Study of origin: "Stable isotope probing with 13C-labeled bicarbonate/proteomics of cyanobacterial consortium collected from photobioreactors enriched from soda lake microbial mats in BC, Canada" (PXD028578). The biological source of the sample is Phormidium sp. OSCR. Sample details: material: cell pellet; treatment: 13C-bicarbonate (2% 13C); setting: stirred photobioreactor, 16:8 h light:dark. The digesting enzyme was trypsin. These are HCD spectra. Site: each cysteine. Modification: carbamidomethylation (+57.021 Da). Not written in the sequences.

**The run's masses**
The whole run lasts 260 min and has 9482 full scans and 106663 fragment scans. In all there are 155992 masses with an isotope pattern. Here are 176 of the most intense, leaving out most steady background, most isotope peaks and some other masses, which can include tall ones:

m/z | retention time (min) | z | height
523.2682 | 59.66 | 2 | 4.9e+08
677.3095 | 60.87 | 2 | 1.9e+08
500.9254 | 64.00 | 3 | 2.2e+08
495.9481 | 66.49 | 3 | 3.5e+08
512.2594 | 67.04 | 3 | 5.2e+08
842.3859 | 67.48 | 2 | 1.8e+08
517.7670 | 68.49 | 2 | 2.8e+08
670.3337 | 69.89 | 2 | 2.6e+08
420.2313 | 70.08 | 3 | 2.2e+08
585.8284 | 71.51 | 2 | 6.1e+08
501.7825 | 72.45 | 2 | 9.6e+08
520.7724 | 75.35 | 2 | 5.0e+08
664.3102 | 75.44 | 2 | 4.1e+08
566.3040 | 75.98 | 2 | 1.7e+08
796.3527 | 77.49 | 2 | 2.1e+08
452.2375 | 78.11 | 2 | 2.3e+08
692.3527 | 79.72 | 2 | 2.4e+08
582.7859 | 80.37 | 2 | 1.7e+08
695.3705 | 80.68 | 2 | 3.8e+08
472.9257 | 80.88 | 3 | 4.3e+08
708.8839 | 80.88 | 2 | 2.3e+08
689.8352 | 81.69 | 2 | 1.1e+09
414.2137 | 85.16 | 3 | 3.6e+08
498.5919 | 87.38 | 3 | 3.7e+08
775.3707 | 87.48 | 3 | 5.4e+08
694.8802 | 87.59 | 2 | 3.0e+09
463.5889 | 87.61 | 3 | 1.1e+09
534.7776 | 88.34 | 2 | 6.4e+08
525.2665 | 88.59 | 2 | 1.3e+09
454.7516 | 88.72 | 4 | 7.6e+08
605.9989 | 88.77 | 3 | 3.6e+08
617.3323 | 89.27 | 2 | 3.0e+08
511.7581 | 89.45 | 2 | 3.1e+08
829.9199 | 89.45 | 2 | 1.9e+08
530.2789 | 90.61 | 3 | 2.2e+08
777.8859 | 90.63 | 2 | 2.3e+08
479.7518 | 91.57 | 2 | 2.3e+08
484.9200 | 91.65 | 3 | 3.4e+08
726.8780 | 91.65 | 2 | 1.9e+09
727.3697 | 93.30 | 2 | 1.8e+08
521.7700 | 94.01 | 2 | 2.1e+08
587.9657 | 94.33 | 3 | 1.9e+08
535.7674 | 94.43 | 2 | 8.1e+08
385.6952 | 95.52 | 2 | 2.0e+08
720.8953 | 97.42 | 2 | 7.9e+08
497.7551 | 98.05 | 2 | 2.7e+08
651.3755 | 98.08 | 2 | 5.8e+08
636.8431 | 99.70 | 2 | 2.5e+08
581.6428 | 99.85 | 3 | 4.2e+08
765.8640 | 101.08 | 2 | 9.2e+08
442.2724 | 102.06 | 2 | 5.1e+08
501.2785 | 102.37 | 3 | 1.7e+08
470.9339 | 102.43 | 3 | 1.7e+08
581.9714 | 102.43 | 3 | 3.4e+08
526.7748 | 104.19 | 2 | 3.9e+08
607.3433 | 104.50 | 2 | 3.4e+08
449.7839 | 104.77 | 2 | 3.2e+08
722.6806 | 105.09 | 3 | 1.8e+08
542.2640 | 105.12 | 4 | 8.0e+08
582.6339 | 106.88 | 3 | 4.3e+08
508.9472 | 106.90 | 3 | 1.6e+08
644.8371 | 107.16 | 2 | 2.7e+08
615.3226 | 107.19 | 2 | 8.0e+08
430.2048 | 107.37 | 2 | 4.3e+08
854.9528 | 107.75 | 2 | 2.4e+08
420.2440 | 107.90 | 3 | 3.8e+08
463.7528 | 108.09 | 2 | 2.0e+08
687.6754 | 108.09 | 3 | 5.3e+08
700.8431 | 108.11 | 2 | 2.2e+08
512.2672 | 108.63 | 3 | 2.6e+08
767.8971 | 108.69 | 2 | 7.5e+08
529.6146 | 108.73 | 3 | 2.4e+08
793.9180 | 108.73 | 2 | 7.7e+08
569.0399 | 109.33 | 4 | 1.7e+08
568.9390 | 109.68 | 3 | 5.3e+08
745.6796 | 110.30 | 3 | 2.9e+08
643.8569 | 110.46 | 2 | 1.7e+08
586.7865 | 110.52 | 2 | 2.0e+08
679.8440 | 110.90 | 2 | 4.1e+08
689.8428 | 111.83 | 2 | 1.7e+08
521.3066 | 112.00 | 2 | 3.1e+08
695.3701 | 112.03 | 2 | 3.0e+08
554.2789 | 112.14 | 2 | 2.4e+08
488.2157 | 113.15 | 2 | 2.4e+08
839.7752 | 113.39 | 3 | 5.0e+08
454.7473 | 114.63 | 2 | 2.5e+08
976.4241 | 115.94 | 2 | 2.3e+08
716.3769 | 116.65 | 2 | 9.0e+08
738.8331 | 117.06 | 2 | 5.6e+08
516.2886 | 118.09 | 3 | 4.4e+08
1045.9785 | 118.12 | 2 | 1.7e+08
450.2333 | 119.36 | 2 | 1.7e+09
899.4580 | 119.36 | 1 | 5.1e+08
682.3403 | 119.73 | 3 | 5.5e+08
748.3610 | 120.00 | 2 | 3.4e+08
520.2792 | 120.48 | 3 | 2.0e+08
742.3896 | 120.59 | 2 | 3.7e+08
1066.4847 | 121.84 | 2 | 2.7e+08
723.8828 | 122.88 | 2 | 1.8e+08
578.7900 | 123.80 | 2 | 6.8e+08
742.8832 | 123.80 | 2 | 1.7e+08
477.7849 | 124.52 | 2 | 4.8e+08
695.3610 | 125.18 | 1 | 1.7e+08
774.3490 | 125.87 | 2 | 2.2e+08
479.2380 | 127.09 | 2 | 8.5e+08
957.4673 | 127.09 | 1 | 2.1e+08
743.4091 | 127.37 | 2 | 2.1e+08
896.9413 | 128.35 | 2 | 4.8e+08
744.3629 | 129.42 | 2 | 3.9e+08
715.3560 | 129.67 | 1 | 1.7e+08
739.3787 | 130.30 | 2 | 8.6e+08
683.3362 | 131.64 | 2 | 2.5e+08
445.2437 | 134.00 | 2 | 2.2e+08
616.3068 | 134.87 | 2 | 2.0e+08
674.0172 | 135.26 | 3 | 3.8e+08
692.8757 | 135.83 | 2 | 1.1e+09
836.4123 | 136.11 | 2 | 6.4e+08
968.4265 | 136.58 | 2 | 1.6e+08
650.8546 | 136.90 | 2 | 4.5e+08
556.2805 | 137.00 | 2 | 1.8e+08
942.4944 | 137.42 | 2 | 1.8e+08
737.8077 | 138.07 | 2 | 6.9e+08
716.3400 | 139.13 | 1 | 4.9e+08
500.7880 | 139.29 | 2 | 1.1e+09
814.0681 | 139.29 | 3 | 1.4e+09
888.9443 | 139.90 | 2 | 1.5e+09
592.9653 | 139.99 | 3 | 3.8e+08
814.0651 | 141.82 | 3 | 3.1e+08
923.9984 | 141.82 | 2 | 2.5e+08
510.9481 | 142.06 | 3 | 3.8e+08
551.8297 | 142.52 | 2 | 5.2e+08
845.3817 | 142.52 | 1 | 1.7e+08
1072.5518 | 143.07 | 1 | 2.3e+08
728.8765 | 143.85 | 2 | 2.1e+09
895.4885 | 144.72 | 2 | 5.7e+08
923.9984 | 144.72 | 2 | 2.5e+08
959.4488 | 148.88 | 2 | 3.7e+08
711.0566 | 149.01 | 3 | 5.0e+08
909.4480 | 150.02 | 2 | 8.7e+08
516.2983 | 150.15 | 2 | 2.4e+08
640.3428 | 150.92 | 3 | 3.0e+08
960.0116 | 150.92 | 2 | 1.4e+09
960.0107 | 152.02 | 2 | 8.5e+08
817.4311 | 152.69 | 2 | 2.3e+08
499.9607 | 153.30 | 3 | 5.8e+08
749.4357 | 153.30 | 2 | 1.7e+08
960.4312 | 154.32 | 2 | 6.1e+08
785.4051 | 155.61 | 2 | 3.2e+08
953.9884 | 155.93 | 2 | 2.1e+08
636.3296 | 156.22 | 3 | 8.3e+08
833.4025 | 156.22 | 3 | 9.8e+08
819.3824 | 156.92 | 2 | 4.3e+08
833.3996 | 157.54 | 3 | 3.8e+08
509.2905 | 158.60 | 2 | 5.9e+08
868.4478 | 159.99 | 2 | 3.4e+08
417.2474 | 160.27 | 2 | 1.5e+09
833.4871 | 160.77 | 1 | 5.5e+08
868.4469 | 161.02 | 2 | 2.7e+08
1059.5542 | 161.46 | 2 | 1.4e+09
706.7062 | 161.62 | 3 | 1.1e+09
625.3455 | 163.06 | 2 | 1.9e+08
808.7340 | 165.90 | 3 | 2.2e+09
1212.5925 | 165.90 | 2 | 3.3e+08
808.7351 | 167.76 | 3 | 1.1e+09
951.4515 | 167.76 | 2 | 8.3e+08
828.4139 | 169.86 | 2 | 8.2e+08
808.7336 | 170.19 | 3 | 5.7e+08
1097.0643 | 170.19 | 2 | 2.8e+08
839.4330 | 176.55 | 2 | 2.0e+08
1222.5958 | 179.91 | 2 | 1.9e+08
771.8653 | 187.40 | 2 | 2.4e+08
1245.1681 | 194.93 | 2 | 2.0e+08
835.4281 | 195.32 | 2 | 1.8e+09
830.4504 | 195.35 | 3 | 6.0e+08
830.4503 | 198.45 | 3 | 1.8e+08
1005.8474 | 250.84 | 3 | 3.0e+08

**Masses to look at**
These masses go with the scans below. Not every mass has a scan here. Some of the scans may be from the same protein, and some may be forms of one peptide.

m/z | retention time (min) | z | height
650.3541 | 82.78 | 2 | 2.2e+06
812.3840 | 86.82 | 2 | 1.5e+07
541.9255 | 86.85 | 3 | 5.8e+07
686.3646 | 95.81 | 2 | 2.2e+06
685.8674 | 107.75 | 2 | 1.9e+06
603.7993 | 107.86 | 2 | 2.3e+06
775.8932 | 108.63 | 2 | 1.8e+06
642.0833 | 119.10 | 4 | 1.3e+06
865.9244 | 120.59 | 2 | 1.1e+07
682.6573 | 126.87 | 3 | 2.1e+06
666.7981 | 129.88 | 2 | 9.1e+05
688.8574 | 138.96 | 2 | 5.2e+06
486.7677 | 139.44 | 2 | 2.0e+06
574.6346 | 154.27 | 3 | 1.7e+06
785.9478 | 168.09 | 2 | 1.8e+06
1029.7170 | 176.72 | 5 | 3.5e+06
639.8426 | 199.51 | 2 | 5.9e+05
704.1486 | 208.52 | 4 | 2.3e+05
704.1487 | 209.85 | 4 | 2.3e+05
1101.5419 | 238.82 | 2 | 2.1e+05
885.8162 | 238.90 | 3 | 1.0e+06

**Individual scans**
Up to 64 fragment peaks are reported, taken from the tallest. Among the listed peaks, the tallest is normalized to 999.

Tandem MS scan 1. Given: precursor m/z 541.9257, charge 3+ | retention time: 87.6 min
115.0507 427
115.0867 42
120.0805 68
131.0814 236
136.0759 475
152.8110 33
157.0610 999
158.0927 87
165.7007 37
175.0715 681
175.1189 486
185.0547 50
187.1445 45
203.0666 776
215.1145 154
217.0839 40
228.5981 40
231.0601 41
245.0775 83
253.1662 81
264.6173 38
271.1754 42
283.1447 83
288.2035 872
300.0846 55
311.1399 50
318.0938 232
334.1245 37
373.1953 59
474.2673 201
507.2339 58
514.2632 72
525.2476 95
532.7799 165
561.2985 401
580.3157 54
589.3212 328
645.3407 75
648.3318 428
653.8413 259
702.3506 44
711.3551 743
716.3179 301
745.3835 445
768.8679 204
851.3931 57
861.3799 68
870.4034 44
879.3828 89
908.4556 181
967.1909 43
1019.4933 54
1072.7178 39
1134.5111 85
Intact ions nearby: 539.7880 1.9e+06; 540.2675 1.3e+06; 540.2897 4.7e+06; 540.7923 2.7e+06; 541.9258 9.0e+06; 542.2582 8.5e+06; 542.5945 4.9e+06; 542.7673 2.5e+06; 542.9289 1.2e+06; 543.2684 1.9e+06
Peak annotations:
175.1189	y1 +R
288.2035	y2 +L
474.2673	y4 +GE
561.2985	y5 +S
648.3318	y6 +S
745.3835	y7 +P
373.1953	y7(2+)
908.4556	y8 +Y
532.7799	y9(2+) +R
589.3212	y10(2+) +L
653.8413	y11(2+) +E
711.3551	y12(2+) +D
768.8679	y13(2+) +D
203.0666	b2 +SD
318.0938	b3 +D
716.3179	b6 +ELR
879.3828	b7 +Y
158.0927	y1-17
271.1754	y2-17
580.3157	y10-18(2+)
702.3506	y12-18(2+)
185.0547	b2-18
300.0846	b3-18
861.3799	b7-18
175.0715	a2
851.3931	a7
217.0839	int. DE-28
231.0601	int. DD
245.0775	int. DE
514.2632	int. DELR
136.0759	Imm-Y
Ranked matches:
1. SDDELRYPSSGELR | near certain, 99%

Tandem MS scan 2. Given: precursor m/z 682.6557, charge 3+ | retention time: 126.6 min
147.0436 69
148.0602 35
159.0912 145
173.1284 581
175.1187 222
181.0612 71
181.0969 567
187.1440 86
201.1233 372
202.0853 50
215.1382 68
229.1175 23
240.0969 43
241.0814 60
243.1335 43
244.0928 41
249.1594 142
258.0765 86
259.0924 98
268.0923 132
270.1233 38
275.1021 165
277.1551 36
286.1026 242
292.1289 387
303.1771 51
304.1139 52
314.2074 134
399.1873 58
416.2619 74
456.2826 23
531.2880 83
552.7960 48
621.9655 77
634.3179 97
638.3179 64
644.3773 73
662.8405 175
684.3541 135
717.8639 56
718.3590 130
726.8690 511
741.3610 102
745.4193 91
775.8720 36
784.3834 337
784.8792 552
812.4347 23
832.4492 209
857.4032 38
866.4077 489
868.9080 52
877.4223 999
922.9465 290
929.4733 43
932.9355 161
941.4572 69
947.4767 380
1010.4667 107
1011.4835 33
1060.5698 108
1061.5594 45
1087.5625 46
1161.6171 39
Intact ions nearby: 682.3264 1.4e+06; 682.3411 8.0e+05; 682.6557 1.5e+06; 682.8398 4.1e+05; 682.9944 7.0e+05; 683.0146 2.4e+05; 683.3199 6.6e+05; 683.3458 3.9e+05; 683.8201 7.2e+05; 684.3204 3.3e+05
Peak annotations:
175.1187	y1 +R
552.7960	y8(2+)
662.8405	y10(2+) +GY
726.8690	y11(2+) +Q
784.3834	y12(2+) +D
877.4223	y13(2+) +W
941.4572	y14(2+) +Q
292.1289	b2 +YQ
812.4347	y6-17
1087.5625	y8-17
717.8639	y11-18(2+)
718.3590	y11-17(2+)
775.8720	y12-17(2+)
868.9080	y13-17(2+)
932.9355	y14-17(2+)
275.1021	b2-17
159.0912	Imm-W
784.8792	y12(2+)+i
Ranked matches:
1. YQWDQGYFQQEIQRR with an M+1 precursor | very likely, 90%

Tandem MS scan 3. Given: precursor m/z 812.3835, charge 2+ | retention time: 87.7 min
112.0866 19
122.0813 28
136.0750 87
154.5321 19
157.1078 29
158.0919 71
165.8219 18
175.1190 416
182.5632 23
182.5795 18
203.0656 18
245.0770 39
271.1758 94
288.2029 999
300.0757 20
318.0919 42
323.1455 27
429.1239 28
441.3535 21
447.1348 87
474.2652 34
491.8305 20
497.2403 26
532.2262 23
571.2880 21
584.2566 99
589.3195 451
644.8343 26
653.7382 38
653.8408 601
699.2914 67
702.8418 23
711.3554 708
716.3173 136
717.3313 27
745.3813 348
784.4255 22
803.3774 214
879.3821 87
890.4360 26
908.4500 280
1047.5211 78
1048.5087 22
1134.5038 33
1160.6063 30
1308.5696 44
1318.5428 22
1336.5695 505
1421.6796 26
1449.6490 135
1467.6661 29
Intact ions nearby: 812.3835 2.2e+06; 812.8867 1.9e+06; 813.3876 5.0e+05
The same neutral mass as scan 1, in a different charge state and at about the same time. The peaks in common include scan 1's y1, y2, y4, y7, y8, y10(2+), y11(2+) and y12(2+).
Peak annotations:
175.1190	y1 +R
288.2029	y2 +L
474.2652	y4 +GE
745.3813	y7 +PSS
908.4500	y8 +Y
589.3195	y10(2+) +LR
653.8408	y11(2+) +E
711.3554	y12(2+) +D
203.0656	b2 +SD
318.0919	b3 +D
447.1348	b4 +E
716.3173	b6 +LR
879.3821	b7 +Y
1336.5695	b12
1449.6490	b13 +L
157.1078	y1-18
158.0919	y1-17
271.1758	y2-17
890.4360	y8-18
1047.5211	y9-17
1160.6063	y10-17
644.8343	y11-18(2+)
702.8418	y12-17(2+)
429.1239	b4-18
699.2914	b6-17
1318.5428	b12-18
1308.5696	a12
803.3774	prec-18(2+)
245.0770	int. DE
112.0866	Imm-R-17
136.0750	Imm-Y
Ranked matches:
1. SDDELRYPSSGELR | near certain, 99%

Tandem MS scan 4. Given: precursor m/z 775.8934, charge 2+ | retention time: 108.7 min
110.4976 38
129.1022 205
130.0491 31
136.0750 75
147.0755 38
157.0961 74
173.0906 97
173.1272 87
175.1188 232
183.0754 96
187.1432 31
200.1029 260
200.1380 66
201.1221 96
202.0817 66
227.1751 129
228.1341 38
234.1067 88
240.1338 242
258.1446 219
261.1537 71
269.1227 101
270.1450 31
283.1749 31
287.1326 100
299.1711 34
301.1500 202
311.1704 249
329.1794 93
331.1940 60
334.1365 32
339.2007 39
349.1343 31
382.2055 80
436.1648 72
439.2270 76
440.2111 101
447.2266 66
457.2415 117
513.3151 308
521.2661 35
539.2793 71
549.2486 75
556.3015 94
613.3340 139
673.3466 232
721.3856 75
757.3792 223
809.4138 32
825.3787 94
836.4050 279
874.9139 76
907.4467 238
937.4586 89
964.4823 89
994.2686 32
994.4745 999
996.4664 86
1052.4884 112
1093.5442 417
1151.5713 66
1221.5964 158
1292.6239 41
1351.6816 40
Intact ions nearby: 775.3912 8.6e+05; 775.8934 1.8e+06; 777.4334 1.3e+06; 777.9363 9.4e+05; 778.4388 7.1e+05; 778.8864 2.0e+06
Peak annotations:
175.1188	y1 +R
513.3151	y4 +PLQ
673.3466	y5 +C
836.4050	y6 +Y
907.4467	y7 +A
994.4745	y8 +S
1093.5442	y9 +V
1221.5964	y10 +Q
1292.6239	y11 +A
157.0961	b2 +GV
258.1446	b3 +T
329.1794	b4 +A
457.2415	b5 +Q
556.3015	b6 +V
240.1338	b3-18
311.1704	b4-18
439.2270	b5-18
440.2111	b5-17
539.2793	b6-17
129.1022	a2
173.0906	int. TA
173.1272	int. VT-28
200.1029	int. AQ
200.1380	int. QV-28
201.1221	int. VT
228.1341	int. QV
299.1711	int. AQV
301.1500	int. TAQ
339.2007	int. PLQ
136.0750	Imm-Y
Ranked matches:
1. GVTAQVSAYCPLQR with an M+1 precursor | near certain, 99%

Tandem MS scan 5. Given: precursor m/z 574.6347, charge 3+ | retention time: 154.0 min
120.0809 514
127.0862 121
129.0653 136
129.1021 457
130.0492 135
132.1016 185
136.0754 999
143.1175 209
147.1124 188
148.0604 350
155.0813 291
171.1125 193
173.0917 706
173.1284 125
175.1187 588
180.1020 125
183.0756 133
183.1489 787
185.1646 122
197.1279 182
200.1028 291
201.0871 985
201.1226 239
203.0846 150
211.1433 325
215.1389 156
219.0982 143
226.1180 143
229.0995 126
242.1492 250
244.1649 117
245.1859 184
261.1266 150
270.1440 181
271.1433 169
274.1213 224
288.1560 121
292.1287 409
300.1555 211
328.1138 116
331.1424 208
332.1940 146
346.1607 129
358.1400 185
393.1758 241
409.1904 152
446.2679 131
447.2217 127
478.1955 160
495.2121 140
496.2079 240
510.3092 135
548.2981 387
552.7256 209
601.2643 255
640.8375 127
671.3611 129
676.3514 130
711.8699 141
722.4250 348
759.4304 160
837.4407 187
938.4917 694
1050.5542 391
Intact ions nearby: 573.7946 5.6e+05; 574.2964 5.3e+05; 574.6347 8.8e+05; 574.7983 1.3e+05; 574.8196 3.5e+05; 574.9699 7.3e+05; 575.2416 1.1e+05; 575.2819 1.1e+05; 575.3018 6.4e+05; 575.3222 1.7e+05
Peak annotations:
147.1124	y1 +K
332.1940	y3 +AN
447.2217	y4 +D
288.1560	y5(2+) +K
759.4304	y7 +AL
1050.5542	y9 +YQ
640.8375	y11(2+) +MV
676.3514	y12(2+) +A
711.8699	y13(2+) +A
201.0871	b2 +AE
300.1555	b3 +V
129.1021	y1-18
671.3611	y6-17
183.0756	b2-18
173.0917	a2
242.1492	int. VAA
274.1213	int. AAM
136.0754	Imm-Y
Ranked matches:
1. AEVAAMVYQALKDANK | near certain, 99%

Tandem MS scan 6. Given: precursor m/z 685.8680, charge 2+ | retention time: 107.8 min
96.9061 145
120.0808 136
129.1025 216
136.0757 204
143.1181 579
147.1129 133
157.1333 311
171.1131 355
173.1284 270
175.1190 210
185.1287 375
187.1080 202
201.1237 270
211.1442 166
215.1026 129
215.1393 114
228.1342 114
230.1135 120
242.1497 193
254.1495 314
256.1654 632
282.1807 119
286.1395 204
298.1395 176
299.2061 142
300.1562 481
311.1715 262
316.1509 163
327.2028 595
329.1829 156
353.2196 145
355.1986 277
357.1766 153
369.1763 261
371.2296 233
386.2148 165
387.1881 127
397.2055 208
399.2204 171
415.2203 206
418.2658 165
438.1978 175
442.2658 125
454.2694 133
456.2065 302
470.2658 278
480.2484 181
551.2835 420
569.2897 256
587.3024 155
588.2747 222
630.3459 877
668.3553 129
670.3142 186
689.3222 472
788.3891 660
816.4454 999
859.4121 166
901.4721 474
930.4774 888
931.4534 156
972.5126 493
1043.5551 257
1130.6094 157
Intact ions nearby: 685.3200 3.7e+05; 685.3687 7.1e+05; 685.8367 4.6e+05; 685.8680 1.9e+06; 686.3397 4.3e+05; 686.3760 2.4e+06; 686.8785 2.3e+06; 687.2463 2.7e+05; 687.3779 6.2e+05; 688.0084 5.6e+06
Peak annotations:
175.1190	y1 +R
386.2148	y3 +NP
588.2747	y5 +SD
689.3222	y6 +T
788.3891	y7 +V
901.4721	y8 +I
972.5126	y9 +A
185.1287	b2 +LA
300.1562	b3 +D
399.2204	b4 +V
470.2658	b5 +A
157.1333	a2
371.2296	a4
442.2658	a5
286.1395	int. ADV
357.1766	int. ADVA
Ranked matches:
1. LADVAIVTSDNPR | near certain, 99%

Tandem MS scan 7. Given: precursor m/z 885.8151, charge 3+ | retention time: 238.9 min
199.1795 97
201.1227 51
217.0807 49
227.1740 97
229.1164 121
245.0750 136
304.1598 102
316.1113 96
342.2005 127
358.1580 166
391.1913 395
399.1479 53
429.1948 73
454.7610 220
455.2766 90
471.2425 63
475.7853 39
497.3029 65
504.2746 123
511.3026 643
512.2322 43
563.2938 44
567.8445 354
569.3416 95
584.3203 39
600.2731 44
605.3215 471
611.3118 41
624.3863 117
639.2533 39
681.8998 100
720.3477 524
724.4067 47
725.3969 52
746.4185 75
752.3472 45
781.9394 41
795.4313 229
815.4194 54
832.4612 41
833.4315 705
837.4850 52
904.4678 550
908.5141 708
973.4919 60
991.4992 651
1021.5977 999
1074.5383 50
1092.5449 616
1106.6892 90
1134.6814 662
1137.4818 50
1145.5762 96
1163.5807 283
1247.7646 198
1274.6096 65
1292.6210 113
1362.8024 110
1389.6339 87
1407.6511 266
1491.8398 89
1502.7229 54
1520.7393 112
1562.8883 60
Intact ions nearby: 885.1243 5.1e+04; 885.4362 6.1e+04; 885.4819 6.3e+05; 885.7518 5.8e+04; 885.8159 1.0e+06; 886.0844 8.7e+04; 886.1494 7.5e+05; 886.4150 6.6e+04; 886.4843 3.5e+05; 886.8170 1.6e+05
Peak annotations:
304.1598	y2 +ER
391.1913	y3 +S
504.2746	y4 +L
605.3215	y5 +T
720.3477	y6 +D
833.4315	y7 +L
904.4678	y8 +A
991.4992	y9 +S
1092.5449	y10 +T
1163.5807	y11 +A
1292.6210	y12 +E
1407.6511	y13 +D
1520.7393	y14 +L
569.3416	b5
795.4313	b7 +PE
908.5141	b8 +I
454.7610	b8(2+)
1021.5977	b9 +L
511.3026	b9(2+)
1134.6814	b10 +I
567.8445	b10(2+)
1247.7646	b11 +L
624.3863	b11(2+)
1362.8024	b12 +D
681.8998	b12(2+)
1491.8398	b13 +E
746.4185	b13(2+)
781.9394	b14(2+) +A
832.4612	b15(2+) +T
815.4194	y7-18
973.4919	y9-18
1074.5383	y10-18
1145.5762	y11-18
1274.6096	y12-18
1389.6339	y13-18
1502.7229	y14-18
1106.6892	a10
199.1795	int. II-28
201.1227	int. LS
217.0807	int. DT
227.1740	int. II
229.1164	int. LD
245.0750	int. DE
316.1113	int. DEA
342.2005	int. ILD
358.1580	int. LDE
429.1948	int. LDEA
471.2425	int. ILDE
Ranked matches:
1. AIIRDPEILILDEATSALDTLSER with an M+1 precursor | near certain, 99%

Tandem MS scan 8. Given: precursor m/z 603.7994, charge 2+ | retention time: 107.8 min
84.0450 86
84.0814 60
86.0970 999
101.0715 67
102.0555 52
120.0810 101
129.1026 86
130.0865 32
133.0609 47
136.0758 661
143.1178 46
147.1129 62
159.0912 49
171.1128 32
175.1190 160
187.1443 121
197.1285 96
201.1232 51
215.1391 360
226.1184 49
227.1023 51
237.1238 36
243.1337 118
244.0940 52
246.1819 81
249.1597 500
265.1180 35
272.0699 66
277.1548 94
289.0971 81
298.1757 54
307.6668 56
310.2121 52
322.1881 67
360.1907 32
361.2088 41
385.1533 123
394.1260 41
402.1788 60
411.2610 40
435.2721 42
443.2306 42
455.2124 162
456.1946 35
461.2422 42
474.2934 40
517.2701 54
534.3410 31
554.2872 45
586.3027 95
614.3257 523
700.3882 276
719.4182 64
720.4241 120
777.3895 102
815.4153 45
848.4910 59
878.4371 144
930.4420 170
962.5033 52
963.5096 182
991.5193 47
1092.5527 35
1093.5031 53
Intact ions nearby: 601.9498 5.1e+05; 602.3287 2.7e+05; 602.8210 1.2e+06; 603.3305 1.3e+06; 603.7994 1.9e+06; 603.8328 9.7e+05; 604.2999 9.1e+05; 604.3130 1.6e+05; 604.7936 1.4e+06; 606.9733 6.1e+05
Peak annotations:
147.1129	y1 +K
246.1819	y2 +V
361.2088	y3 +D
474.2934	y4 +L
700.3882	y6 +PE
815.4153	y7 +D
930.4420	y8 +D
1093.5031	y9 +Y
277.1548	b2 +LY
129.1026	y1-18
130.0865	y1-17
586.3027	y5-17
249.1597	a2
227.1023	int. PE
243.1337	int. EL
394.1260	int. YDD
455.2124	int. DPEL
84.0450	Imm-E-18
84.0814	Imm-K-17
86.0970	Imm-L/I
102.0555	Imm-E
136.0758	Imm-Y
Ranked matches:
1. LYDDPELDVK | near certain, 99%
Another precursor seems to contribute: LTITYPPSTGR/2 at m/z 603.33, with y1 175.1190, b2 215.1391, y5 517.2701, y6 614.3257, y7 777.3895, y8 878.4371, y9 991.5193

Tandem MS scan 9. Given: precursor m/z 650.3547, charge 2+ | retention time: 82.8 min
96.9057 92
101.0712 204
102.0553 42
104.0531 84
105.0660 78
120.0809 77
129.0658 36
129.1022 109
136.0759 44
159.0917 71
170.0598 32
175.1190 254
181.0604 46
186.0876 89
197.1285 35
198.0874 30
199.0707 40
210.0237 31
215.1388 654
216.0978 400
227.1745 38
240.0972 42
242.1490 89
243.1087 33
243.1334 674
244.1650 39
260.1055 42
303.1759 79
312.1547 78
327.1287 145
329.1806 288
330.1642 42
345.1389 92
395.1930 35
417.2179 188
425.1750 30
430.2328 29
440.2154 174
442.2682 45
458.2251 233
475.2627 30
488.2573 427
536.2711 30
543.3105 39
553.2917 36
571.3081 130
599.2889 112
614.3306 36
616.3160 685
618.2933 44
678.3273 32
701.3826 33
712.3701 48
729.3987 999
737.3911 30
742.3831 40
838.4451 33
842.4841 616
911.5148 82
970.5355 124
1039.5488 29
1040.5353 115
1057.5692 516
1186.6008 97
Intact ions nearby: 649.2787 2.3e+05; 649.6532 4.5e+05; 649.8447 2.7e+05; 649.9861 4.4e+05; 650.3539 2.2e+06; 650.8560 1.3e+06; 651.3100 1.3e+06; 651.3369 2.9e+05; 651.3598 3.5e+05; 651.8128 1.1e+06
Peak annotations:
175.1190	y1 +R
303.1759	y2 +Q
417.2179	y3 +N
488.2573	y4 +A
616.3160	y5 +Q
729.3987	y6 +L
842.4841	y7 +L
970.5355	y8 +Q
1057.5692	y9 +S
1186.6008	y10 +E
243.1334	b2 +IE
330.1642	b3 +S
458.2251	b4 +Q
571.3081	b5 +L
599.2889	y5-17
712.3701	y6-17
1039.5488	y9-18
1040.5353	y9-17
312.1547	b3-18
440.2154	b4-18
553.2917	b5-18
215.1388	a2
543.3105	a5
186.0876	int. AN
198.0874	int. SQ-18
216.0978	int. SQ
227.1745	int. LL
242.1490	int. QL
243.1087	int. NQ
327.1287	int. ESQ-18
329.1806	int. SQL
345.1389	int. ESQ
442.2682	int. SQLL
101.0712	Imm-Q
102.0553	Imm-E
Ranked matches:
1. IESQLLQANQR | near certain, 99%

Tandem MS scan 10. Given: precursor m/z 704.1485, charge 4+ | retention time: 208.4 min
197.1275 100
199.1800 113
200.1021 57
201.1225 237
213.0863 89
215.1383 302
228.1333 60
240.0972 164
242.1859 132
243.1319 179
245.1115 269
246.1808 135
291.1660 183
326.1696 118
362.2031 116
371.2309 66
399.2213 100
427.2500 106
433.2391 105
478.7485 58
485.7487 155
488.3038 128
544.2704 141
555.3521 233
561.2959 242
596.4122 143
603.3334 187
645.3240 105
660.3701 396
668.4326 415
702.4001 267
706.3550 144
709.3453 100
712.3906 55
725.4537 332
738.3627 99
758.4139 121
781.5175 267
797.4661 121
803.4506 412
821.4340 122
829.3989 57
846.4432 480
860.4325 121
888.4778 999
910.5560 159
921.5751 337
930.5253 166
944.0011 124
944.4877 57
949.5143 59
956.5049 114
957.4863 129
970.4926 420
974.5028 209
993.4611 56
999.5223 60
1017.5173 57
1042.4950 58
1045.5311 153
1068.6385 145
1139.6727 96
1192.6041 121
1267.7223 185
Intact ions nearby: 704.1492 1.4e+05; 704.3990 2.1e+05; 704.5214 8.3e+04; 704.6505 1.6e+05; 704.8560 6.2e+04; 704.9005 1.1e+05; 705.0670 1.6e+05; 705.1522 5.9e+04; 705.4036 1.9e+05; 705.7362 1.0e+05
Peak annotations:
246.1808	y2 +VK
488.3038	y4 +EL
603.3334	y5 +D
702.4001	y6 +V
803.4506	y7 +T
758.4139	y13(2+)
888.4778	y15(2+) +PY
242.1859	b2 +LK
371.2309	b3 +E
555.3521	b5 +LA
668.4326	b6 +L
781.5175	b7 +L
910.5560	b8 +E
949.5143	b16(2+)
944.0011	y16-17(2+)
Ranked matches:
1. LKELALLEQPYIRDTNITVDELVK | near certain, 99%

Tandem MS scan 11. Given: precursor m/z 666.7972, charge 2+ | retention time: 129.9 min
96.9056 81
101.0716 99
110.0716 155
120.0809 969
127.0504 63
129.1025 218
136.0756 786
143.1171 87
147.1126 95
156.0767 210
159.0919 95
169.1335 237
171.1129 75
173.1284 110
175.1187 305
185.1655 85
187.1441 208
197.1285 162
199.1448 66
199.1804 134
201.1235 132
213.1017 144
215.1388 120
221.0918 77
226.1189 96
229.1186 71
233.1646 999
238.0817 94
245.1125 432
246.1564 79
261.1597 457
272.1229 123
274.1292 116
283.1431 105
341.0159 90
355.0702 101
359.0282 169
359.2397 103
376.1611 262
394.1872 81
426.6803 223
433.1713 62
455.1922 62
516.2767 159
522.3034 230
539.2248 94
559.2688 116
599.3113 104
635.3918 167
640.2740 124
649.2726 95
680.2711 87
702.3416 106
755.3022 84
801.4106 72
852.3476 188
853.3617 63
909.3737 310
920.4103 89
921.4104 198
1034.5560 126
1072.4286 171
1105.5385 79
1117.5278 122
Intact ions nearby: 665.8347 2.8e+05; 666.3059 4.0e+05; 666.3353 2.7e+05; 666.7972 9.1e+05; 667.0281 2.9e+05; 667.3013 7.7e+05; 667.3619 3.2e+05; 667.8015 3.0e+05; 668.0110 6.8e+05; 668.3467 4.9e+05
Peak annotations:
156.0767	y1 +H
213.1017	y2 +G
376.1611	y3 +Y
539.2248	y4 +Y
640.2740	y5 +T
755.3022	y6 +D
852.3476	y7 +P
426.6803	y7(2+)
909.3737	y8 +G
455.1922	y8(2+)
1072.4286	y9 +Y
261.1597	b2 +LF
233.1646	a2
221.0918	int. YG
433.1713	int. YGPD
110.0716	Imm-H
120.0809	Imm-F
136.0756	Imm-Y
Ranked matches:
1. LFYGPDTYYGH | near certain, 99%

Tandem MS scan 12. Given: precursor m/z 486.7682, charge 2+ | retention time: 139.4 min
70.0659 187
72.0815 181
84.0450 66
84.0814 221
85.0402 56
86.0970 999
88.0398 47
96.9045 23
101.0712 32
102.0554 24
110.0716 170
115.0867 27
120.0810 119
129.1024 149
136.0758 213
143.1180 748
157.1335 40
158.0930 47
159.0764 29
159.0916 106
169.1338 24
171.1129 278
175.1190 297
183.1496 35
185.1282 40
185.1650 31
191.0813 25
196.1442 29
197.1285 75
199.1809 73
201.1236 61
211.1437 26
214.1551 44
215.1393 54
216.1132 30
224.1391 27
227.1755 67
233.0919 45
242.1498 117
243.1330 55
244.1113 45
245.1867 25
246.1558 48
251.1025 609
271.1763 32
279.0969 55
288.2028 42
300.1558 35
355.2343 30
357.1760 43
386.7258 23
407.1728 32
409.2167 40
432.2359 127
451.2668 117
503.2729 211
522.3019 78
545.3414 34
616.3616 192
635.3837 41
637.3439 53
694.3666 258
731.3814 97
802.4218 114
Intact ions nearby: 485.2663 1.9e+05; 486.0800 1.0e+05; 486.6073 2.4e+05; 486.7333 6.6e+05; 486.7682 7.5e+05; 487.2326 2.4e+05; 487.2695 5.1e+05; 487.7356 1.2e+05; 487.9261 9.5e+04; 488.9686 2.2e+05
Peak annotations:
175.1190	y1 +R
246.1558	y2 +A
432.2359	y3 +W
503.2729	y4 +A
616.3616	y5 +L
731.3814	y6 +D
802.4218	y7 +A
171.1129	b2 +GL
242.1498	b3 +A
357.1760	b4 +D
158.0930	y1-17
224.1391	b3-18
143.1180	a2
214.1551	a3
157.1335	int. LA-28
185.1282	int. LA
300.1558	int. LAD
86.0970	Imm-L/I
88.0398	Imm-D
159.0916	Imm-W
Ranked matches:
1. GLADLAWAR | near certain, 99%

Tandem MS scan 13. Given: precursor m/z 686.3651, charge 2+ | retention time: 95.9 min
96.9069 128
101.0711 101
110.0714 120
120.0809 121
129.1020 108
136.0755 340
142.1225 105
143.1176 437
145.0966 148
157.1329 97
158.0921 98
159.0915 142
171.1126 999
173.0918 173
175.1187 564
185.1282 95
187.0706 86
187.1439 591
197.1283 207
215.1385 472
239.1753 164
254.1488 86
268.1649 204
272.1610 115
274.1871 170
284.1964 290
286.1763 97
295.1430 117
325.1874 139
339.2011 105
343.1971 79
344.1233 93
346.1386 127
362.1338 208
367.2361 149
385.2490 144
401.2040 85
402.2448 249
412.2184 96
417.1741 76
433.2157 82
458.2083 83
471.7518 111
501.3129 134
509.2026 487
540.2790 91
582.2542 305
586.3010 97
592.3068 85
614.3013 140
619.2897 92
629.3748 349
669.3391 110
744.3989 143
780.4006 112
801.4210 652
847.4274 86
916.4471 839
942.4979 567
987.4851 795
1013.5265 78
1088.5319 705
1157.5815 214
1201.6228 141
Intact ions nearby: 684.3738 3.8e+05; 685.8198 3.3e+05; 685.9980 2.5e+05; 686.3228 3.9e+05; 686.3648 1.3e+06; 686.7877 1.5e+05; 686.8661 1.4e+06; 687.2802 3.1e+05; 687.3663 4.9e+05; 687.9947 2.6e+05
Peak annotations:
175.1187	y1 +R
744.3989	y6
942.4979	y8 +PT
471.7518	y8(2+)
1013.5265	y9 +A
1157.5815	y11 +GS
215.1385	b2 +TL
272.1610	b3 +G
158.0921	y1-17
197.1283	b2-18
254.1488	b3-18
412.2184	b5-18
187.1439	a2
101.0711	Imm-Q
Ranked matches:
1. TLGSAPTVNDLQR | near certain, 99%

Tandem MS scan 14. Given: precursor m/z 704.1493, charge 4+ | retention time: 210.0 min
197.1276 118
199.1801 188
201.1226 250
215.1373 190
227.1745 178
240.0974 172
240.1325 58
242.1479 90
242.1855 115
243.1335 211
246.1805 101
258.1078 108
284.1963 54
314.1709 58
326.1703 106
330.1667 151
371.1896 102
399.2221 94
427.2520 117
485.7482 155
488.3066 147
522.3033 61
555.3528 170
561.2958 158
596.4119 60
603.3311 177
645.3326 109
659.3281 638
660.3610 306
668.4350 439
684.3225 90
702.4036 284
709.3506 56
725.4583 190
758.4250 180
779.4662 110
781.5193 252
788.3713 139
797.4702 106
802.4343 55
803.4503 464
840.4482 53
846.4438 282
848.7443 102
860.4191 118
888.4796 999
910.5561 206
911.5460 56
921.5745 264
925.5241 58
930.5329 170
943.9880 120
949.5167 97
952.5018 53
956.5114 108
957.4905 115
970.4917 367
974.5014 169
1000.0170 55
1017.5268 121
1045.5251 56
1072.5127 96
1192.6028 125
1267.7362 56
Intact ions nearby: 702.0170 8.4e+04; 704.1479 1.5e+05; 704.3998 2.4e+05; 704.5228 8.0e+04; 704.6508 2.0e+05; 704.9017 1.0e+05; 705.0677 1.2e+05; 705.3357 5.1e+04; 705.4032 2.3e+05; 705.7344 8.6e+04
The same precursor as scan 10, but 2 min later. Shared peaks include that scan's b16(2+), y2, y4, y5, y6, y7, y13(2+) and y15(2+).
Peak annotations:
246.1805	y2 +VK
488.3066	y4 +EL
603.3311	y5 +D
702.4036	y6 +V
803.4503	y7 +T
758.4250	y13(2+)
888.4796	y15(2+) +PY
952.5018	y16(2+) +Q
242.1855	b2 +LK
555.3528	b5 +ELA
668.4350	b6 +L
781.5193	b7 +L
910.5561	b8 +E
949.5167	b16(2+)
943.9880	y16-17(2+)
314.1709	int. ELA
371.1896	int. LEQ
427.2520	int. ELAL
645.3326	int. PYIRD
Ranked matches:
1. LKELALLEQPYIRDTNITVDELVK | near certain, 99%

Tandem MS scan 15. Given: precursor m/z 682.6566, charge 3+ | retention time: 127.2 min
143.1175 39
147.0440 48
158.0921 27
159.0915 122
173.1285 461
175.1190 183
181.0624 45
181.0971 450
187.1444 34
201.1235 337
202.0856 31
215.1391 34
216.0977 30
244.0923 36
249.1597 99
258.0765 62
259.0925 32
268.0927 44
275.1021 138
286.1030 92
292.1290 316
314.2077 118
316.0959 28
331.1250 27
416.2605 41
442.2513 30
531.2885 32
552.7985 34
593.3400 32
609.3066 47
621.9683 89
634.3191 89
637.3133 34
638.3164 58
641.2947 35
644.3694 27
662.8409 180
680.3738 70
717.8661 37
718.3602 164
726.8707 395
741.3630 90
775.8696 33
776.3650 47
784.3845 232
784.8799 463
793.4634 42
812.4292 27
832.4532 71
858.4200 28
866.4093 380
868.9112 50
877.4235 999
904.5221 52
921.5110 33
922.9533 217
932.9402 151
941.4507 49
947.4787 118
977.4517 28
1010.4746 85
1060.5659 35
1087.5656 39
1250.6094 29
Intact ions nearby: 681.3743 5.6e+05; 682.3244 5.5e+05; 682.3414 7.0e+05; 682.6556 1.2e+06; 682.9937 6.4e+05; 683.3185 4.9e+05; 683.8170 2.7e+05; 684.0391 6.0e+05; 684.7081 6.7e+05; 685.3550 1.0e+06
Peak annotations:
175.1190	y1 +R
552.7985	y8(2+)
662.8409	y10(2+) +GY
726.8707	y11(2+) +Q
784.3845	y12(2+) +D
877.4235	y13(2+) +W
941.4507	y14(2+) +Q
292.1290	b2 +YQ
158.0921	y1-17
442.2513	y3-17
812.4292	y6-17
1087.5656	y8-17
717.8661	y11-18(2+)
718.3602	y11-17(2+)
775.8696	y12-17(2+)
868.9112	y13-17(2+)
932.9402	y14-17(2+)
275.1021	b2-17
216.0977	int. DQ-28
244.0923	int. DQ
159.0915	Imm-W
776.3650	y12-17(2+)+i
784.8799	y12(2+)+i
Ranked matches:
1. YQWDQGYFQQEIQRR with an M+1 precursor | very likely, 90%

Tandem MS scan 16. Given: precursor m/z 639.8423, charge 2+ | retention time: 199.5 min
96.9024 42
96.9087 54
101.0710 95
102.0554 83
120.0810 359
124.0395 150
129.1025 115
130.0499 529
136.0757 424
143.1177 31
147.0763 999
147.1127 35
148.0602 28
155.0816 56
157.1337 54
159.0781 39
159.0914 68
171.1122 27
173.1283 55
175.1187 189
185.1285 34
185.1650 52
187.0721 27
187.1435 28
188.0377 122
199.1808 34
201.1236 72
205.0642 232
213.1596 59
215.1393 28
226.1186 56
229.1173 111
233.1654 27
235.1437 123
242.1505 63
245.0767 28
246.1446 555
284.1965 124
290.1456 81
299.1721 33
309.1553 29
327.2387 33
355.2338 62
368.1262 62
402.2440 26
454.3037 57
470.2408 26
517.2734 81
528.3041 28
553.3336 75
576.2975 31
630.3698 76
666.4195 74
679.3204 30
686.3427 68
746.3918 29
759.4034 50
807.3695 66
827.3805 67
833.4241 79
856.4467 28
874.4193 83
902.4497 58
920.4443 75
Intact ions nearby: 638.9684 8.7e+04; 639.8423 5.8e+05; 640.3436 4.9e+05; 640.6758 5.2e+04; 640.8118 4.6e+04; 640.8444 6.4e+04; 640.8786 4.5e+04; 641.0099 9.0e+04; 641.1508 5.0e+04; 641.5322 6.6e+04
Peak annotations:
147.0763	y1 +Q
246.1446	y2 +V
205.0642	b2 +GM[Oxidation]
368.1262	b3 +Y
807.3695	b8
920.4443	b9 +L
130.0499	y1-17
229.1173	y2-17
454.3037	y4-18
902.4497	b9-18
143.1177	int. GL-28
157.1337	int. LA-28
171.1122	int. GL
185.1285	int. LA
185.1650	int. IV-28
187.1435	int. TL-28
213.1596	int. IV
215.1393	int. TL
242.1505	int. LAG
284.1965	int. GLI
355.2338	int. LAGL
553.3336	int. PTLAGL
101.0710	Imm-Q
136.0757	Imm-Y
Ranked matches:
1. GM[Oxidation]YPTLAGLIVQ | near certain, 99%

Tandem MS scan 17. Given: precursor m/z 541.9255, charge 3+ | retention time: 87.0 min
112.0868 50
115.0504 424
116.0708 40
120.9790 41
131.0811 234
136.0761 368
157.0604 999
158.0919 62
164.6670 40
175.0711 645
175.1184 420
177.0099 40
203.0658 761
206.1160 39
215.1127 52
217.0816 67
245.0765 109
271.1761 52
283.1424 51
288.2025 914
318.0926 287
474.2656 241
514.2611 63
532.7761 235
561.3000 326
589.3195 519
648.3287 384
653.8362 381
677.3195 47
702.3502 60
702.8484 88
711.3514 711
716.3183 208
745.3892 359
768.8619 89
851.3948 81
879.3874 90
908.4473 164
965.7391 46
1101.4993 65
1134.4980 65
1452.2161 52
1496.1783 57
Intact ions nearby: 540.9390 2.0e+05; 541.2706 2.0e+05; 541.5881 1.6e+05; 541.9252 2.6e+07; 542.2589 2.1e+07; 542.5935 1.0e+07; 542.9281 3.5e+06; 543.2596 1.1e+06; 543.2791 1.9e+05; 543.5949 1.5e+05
Same precursor as scan 1. The peaks in common include that scan's y6, y7, y8, y9(2+), y10(2+), y11(2+), y12(2+) and y13(2+).
Peak annotations:
175.1184	y1 +R
288.2025	y2 +L
474.2656	y4 +GE
561.3000	y5 +S
648.3287	y6 +S
745.3892	y7 +P
908.4473	y8 +Y
532.7761	y9(2+) +R
589.3195	y10(2+) +L
653.8362	y11(2+) +E
711.3514	y12(2+) +D
768.8619	y13(2+) +D
203.0658	b2 +SD
318.0926	b3 +D
716.3183	b6 +ELR
879.3874	b7 +Y
158.0919	y1-17
271.1761	y2-17
702.3502	y12-18(2+)
175.0711	a2
217.0816	int. DE-28
245.0765	int. DE
514.2611	int. DELR
112.0868	Imm-R-17
136.0761	Imm-Y
702.8484	y12-18(2+)+i
Ranked matches:
1. SDDELRYPSSGELR | near certain, 99%

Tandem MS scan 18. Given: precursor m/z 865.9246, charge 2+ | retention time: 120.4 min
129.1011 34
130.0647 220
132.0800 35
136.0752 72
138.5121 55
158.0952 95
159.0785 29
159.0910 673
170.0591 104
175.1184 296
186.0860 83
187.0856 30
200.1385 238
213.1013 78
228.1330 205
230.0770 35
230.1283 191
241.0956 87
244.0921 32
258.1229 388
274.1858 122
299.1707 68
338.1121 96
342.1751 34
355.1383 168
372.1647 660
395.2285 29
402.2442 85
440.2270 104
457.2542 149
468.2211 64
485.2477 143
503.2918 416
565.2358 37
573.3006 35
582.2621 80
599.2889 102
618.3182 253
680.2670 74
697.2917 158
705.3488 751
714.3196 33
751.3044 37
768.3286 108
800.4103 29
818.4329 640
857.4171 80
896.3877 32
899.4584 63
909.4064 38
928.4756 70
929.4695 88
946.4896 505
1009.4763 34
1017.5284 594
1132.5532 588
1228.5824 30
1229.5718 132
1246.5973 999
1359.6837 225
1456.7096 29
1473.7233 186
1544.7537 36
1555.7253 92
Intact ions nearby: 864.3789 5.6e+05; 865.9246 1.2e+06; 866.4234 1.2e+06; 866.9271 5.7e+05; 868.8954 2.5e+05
Peak annotations:
175.1184	y1 +R
274.1858	y2 +V
946.4896	y8
1017.5284	y9 +A
1132.5532	y10 +D
1246.5973	y11 +N
1359.6837	y12 +L
1473.7233	y13 +N
1544.7537	y14 +A
258.1229	b2 +WA
372.1647	b3 +N
485.2477	b4 +L
599.2889	b5 +N
714.3196	b6 +D
158.0952	y1-17
800.4103	y7-17
928.4756	y8-18
929.4695	y8-17
1228.5824	y11-18
1229.5718	y11-17
1456.7096	y13-17
355.1383	b3-17
468.2211	b4-17
582.2621	b5-17
697.2917	b6-17
768.3286	b7-17
896.3877	b8-18
1009.4763	b9-18
230.1283	a2
457.2542	a4
857.4171	prec-17(2+)
186.0860	int. AN
200.1385	int. NL-28
228.1330	int. NL
230.0770	int. ND
299.1707	int. ANL
342.1751	int. NLN
159.0910	Imm-W
Ranked matches:
1. WANLNDAEITEAQ[Deamidated]VR | toss-up, 55%

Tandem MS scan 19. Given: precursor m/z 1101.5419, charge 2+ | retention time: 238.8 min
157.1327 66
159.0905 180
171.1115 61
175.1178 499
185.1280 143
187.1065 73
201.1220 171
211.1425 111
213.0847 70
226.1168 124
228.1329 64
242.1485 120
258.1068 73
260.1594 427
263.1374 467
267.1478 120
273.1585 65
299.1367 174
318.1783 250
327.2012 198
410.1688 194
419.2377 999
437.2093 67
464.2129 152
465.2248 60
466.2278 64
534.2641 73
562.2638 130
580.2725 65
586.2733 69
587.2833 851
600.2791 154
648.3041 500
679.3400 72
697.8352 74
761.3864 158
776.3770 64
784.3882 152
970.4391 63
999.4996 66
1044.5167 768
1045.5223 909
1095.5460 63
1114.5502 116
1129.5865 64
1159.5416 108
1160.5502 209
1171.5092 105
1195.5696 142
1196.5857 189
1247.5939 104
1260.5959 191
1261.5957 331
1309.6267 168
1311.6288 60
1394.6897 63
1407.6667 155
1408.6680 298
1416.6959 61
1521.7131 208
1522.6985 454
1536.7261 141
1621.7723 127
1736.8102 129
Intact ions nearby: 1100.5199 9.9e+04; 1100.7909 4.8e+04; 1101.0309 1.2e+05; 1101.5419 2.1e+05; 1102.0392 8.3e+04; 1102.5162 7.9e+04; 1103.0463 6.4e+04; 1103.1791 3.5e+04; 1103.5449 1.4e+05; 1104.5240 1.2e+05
Peak annotations:
175.1178	y1 +R
419.2377	y3 +PF
534.2641	y4 +D
648.3041	y6 +GG
761.3864	y7 +I
1044.5167	y9 +PW
1159.5416	y10 +D
1260.5959	y11 +T
1407.6667	y12 +F
1521.7131	y13 +N
171.1115	b2 +GL
318.1783	b3 +F
580.2725	b5 +FD
679.3400	b6 +V
562.2638	b5-18
228.1329	int. IGG
410.1688	int. FFD
159.0905	Imm-W
1045.5223	y9+i
1160.5502	y10+i
1261.5957	y11+i
1408.6680	y12+i
Ranked matches:
1. GLFFDVNFTDPWIGGDPFR with an M+2 precursor | toss-up, 60%
2. GLFFDVN[Deamidated]FTDPWIGGDPFR with an M+1 precursor | long shot, 25%
A deamidated peptide is hard to tell from a heavier isotope of the unmodified one.

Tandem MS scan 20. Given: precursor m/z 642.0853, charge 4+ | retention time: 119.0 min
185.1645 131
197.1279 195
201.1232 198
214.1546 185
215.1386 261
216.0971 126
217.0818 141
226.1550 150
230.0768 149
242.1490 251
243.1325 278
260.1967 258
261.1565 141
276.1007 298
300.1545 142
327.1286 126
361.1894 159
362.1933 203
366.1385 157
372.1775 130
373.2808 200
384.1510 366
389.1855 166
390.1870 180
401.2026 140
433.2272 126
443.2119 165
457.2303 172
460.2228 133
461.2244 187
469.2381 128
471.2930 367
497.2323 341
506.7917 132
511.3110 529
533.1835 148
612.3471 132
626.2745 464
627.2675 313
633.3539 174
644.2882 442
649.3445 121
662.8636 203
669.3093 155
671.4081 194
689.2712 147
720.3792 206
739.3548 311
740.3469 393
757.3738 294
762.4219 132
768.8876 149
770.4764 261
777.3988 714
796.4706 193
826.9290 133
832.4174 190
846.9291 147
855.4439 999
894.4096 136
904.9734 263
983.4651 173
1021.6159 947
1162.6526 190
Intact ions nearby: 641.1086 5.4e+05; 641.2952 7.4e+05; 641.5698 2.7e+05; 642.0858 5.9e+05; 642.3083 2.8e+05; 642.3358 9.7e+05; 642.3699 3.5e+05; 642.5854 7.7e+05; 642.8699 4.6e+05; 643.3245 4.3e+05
Peak annotations:
260.1967	y2 +LK
373.2808	y3 +L
796.4706	y7
1021.6159	y9 +PK
511.3110	y9(2+)
662.8636	y12(2+) +TSD
720.3792	y13(2+) +D
777.3988	y14(2+) +N
826.9290	y15(2+) +V
855.4439	y16(2+) +G
904.9734	y17(2+) +V
644.2882	b6
757.3738	b7 +I
768.8876	y14-17(2+)
846.9291	y16-17(2+)
327.1286	b3-18
384.1510	b4-18
497.2323	b5-18
626.2745	b6-18
627.2675	b6-17
739.3548	b7-18
740.3469	b7-17
215.1386	int. LE-28
216.0971	int. TN
217.0818	int. DT
226.1550	int. PK
230.0768	int. ND
243.1325	int. LE
300.1545	int. GLE
649.3445	int. PKTNAH
Ranked matches:
1. E[Methyl]NSGLEIVGVNDTSDPKTNAHLLK | very likely, 85%

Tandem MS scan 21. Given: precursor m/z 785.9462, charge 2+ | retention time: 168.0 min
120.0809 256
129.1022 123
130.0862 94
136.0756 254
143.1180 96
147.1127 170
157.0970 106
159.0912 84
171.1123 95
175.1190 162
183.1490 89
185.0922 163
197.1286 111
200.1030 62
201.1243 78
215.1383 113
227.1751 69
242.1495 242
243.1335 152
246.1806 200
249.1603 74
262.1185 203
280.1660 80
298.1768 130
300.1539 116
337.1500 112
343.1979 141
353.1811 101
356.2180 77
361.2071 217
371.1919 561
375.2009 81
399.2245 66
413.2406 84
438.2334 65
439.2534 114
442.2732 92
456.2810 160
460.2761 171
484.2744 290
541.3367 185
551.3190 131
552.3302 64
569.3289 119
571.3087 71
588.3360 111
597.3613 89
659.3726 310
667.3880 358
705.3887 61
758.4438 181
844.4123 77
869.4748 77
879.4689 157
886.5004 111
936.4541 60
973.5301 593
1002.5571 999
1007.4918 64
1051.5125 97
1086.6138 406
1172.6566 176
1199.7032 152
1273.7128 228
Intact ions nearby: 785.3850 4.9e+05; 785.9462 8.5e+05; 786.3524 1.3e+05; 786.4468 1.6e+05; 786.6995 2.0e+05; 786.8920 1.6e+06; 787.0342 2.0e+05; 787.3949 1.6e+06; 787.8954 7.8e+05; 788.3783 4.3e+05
Peak annotations:
175.1190	y1 +R
705.3887	y7
1002.5571	y10 +PSI
1172.6566	y12 +GL
1273.7128	y13 +T
185.0922	b2 +SP
298.1768	b3 +I
399.2245	b4 +T
569.3289	b6 +GL
280.1660	b3-18
438.2334	b5-18
551.3190	b6-18
157.0970	a2
541.3367	a6
597.3613	int. PSILVS
Ranked matches:
1. SPITGLPSILVSSSGR | very likely, 90%

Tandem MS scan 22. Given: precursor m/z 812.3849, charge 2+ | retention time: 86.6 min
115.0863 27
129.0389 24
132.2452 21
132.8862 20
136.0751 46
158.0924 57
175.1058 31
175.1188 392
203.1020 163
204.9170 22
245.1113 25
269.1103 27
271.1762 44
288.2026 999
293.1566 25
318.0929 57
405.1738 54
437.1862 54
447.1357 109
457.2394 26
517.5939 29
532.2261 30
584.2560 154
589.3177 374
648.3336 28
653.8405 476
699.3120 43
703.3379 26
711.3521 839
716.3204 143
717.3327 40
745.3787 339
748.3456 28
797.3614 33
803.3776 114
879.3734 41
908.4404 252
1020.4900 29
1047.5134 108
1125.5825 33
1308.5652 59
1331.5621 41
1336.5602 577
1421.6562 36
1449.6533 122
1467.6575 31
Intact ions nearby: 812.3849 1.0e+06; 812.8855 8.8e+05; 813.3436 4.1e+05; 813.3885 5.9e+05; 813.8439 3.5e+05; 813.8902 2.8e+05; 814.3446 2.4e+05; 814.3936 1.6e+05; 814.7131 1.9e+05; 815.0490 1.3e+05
The same neutral mass as scan 1, at another charge. The peaks in common include scan 1's y1, y2, y6, y7, y8, y10(2+), y11(2+) and y12(2+).
Peak annotations:
175.1188	y1 +R
288.2026	y2 +L
648.3336	y6
745.3787	y7 +P
908.4404	y8 +Y
589.3177	y10(2+) +LR
653.8405	y11(2+) +E
711.3521	y12(2+) +D
318.0929	b3 +SDD
447.1357	b4 +E
716.3204	b6 +LR
879.3734	b7 +Y
1336.5602	b12
1449.6533	b13 +L
158.0924	y1-17
271.1762	y2-17
457.2394	y4-17
1047.5134	y9-17
1308.5652	a12
1421.6562	a13
803.3776	prec-18(2+)
136.0751	Imm-Y
Ranked matches:
1. SDDELRYPSSGELR | near certain, 99%

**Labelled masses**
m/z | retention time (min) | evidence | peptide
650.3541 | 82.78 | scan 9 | IESQLLQANQR
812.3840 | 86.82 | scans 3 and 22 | SDDELRYPSSGELR
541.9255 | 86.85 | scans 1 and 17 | SDDELRYPSSGELR
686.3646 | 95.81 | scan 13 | TLGSAPTVNDLQR
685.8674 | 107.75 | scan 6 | LADVAIVTSDNPR
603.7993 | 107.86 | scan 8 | LYDDPELDVK
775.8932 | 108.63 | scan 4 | GVTAQVSAYCPLQR with an M+1 precursor
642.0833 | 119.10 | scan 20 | E[Methyl]NSGLEIVGVNDTSDPKTNAHLLK
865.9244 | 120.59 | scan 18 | WANLNDAEITEAQ[Deamidated]VR (uncertain)
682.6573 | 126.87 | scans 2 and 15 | YQWDQGYFQQEIQRR with an M+1 precursor
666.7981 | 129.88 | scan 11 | LFYGPDTYYGH
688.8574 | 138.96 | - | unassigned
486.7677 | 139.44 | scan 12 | GLADLAWAR
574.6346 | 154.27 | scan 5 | AEVAAMVYQALKDANK
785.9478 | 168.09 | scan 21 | SPITGLPSILVSSSGR
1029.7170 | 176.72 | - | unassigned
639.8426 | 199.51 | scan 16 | GM[Oxidation]YPTLAGLIVQ
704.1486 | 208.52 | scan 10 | LKELALLEQPYIRDTNITVDELVK
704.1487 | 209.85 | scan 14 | LKELALLEQPYIRDTNITVDELVK
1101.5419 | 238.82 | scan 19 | GLFFDVNFTDPWIGGDPFR with an M+2 precursor (uncertain)
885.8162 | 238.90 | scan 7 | AIIRDPEILILDEATSALDTLSER with an M+1 precursor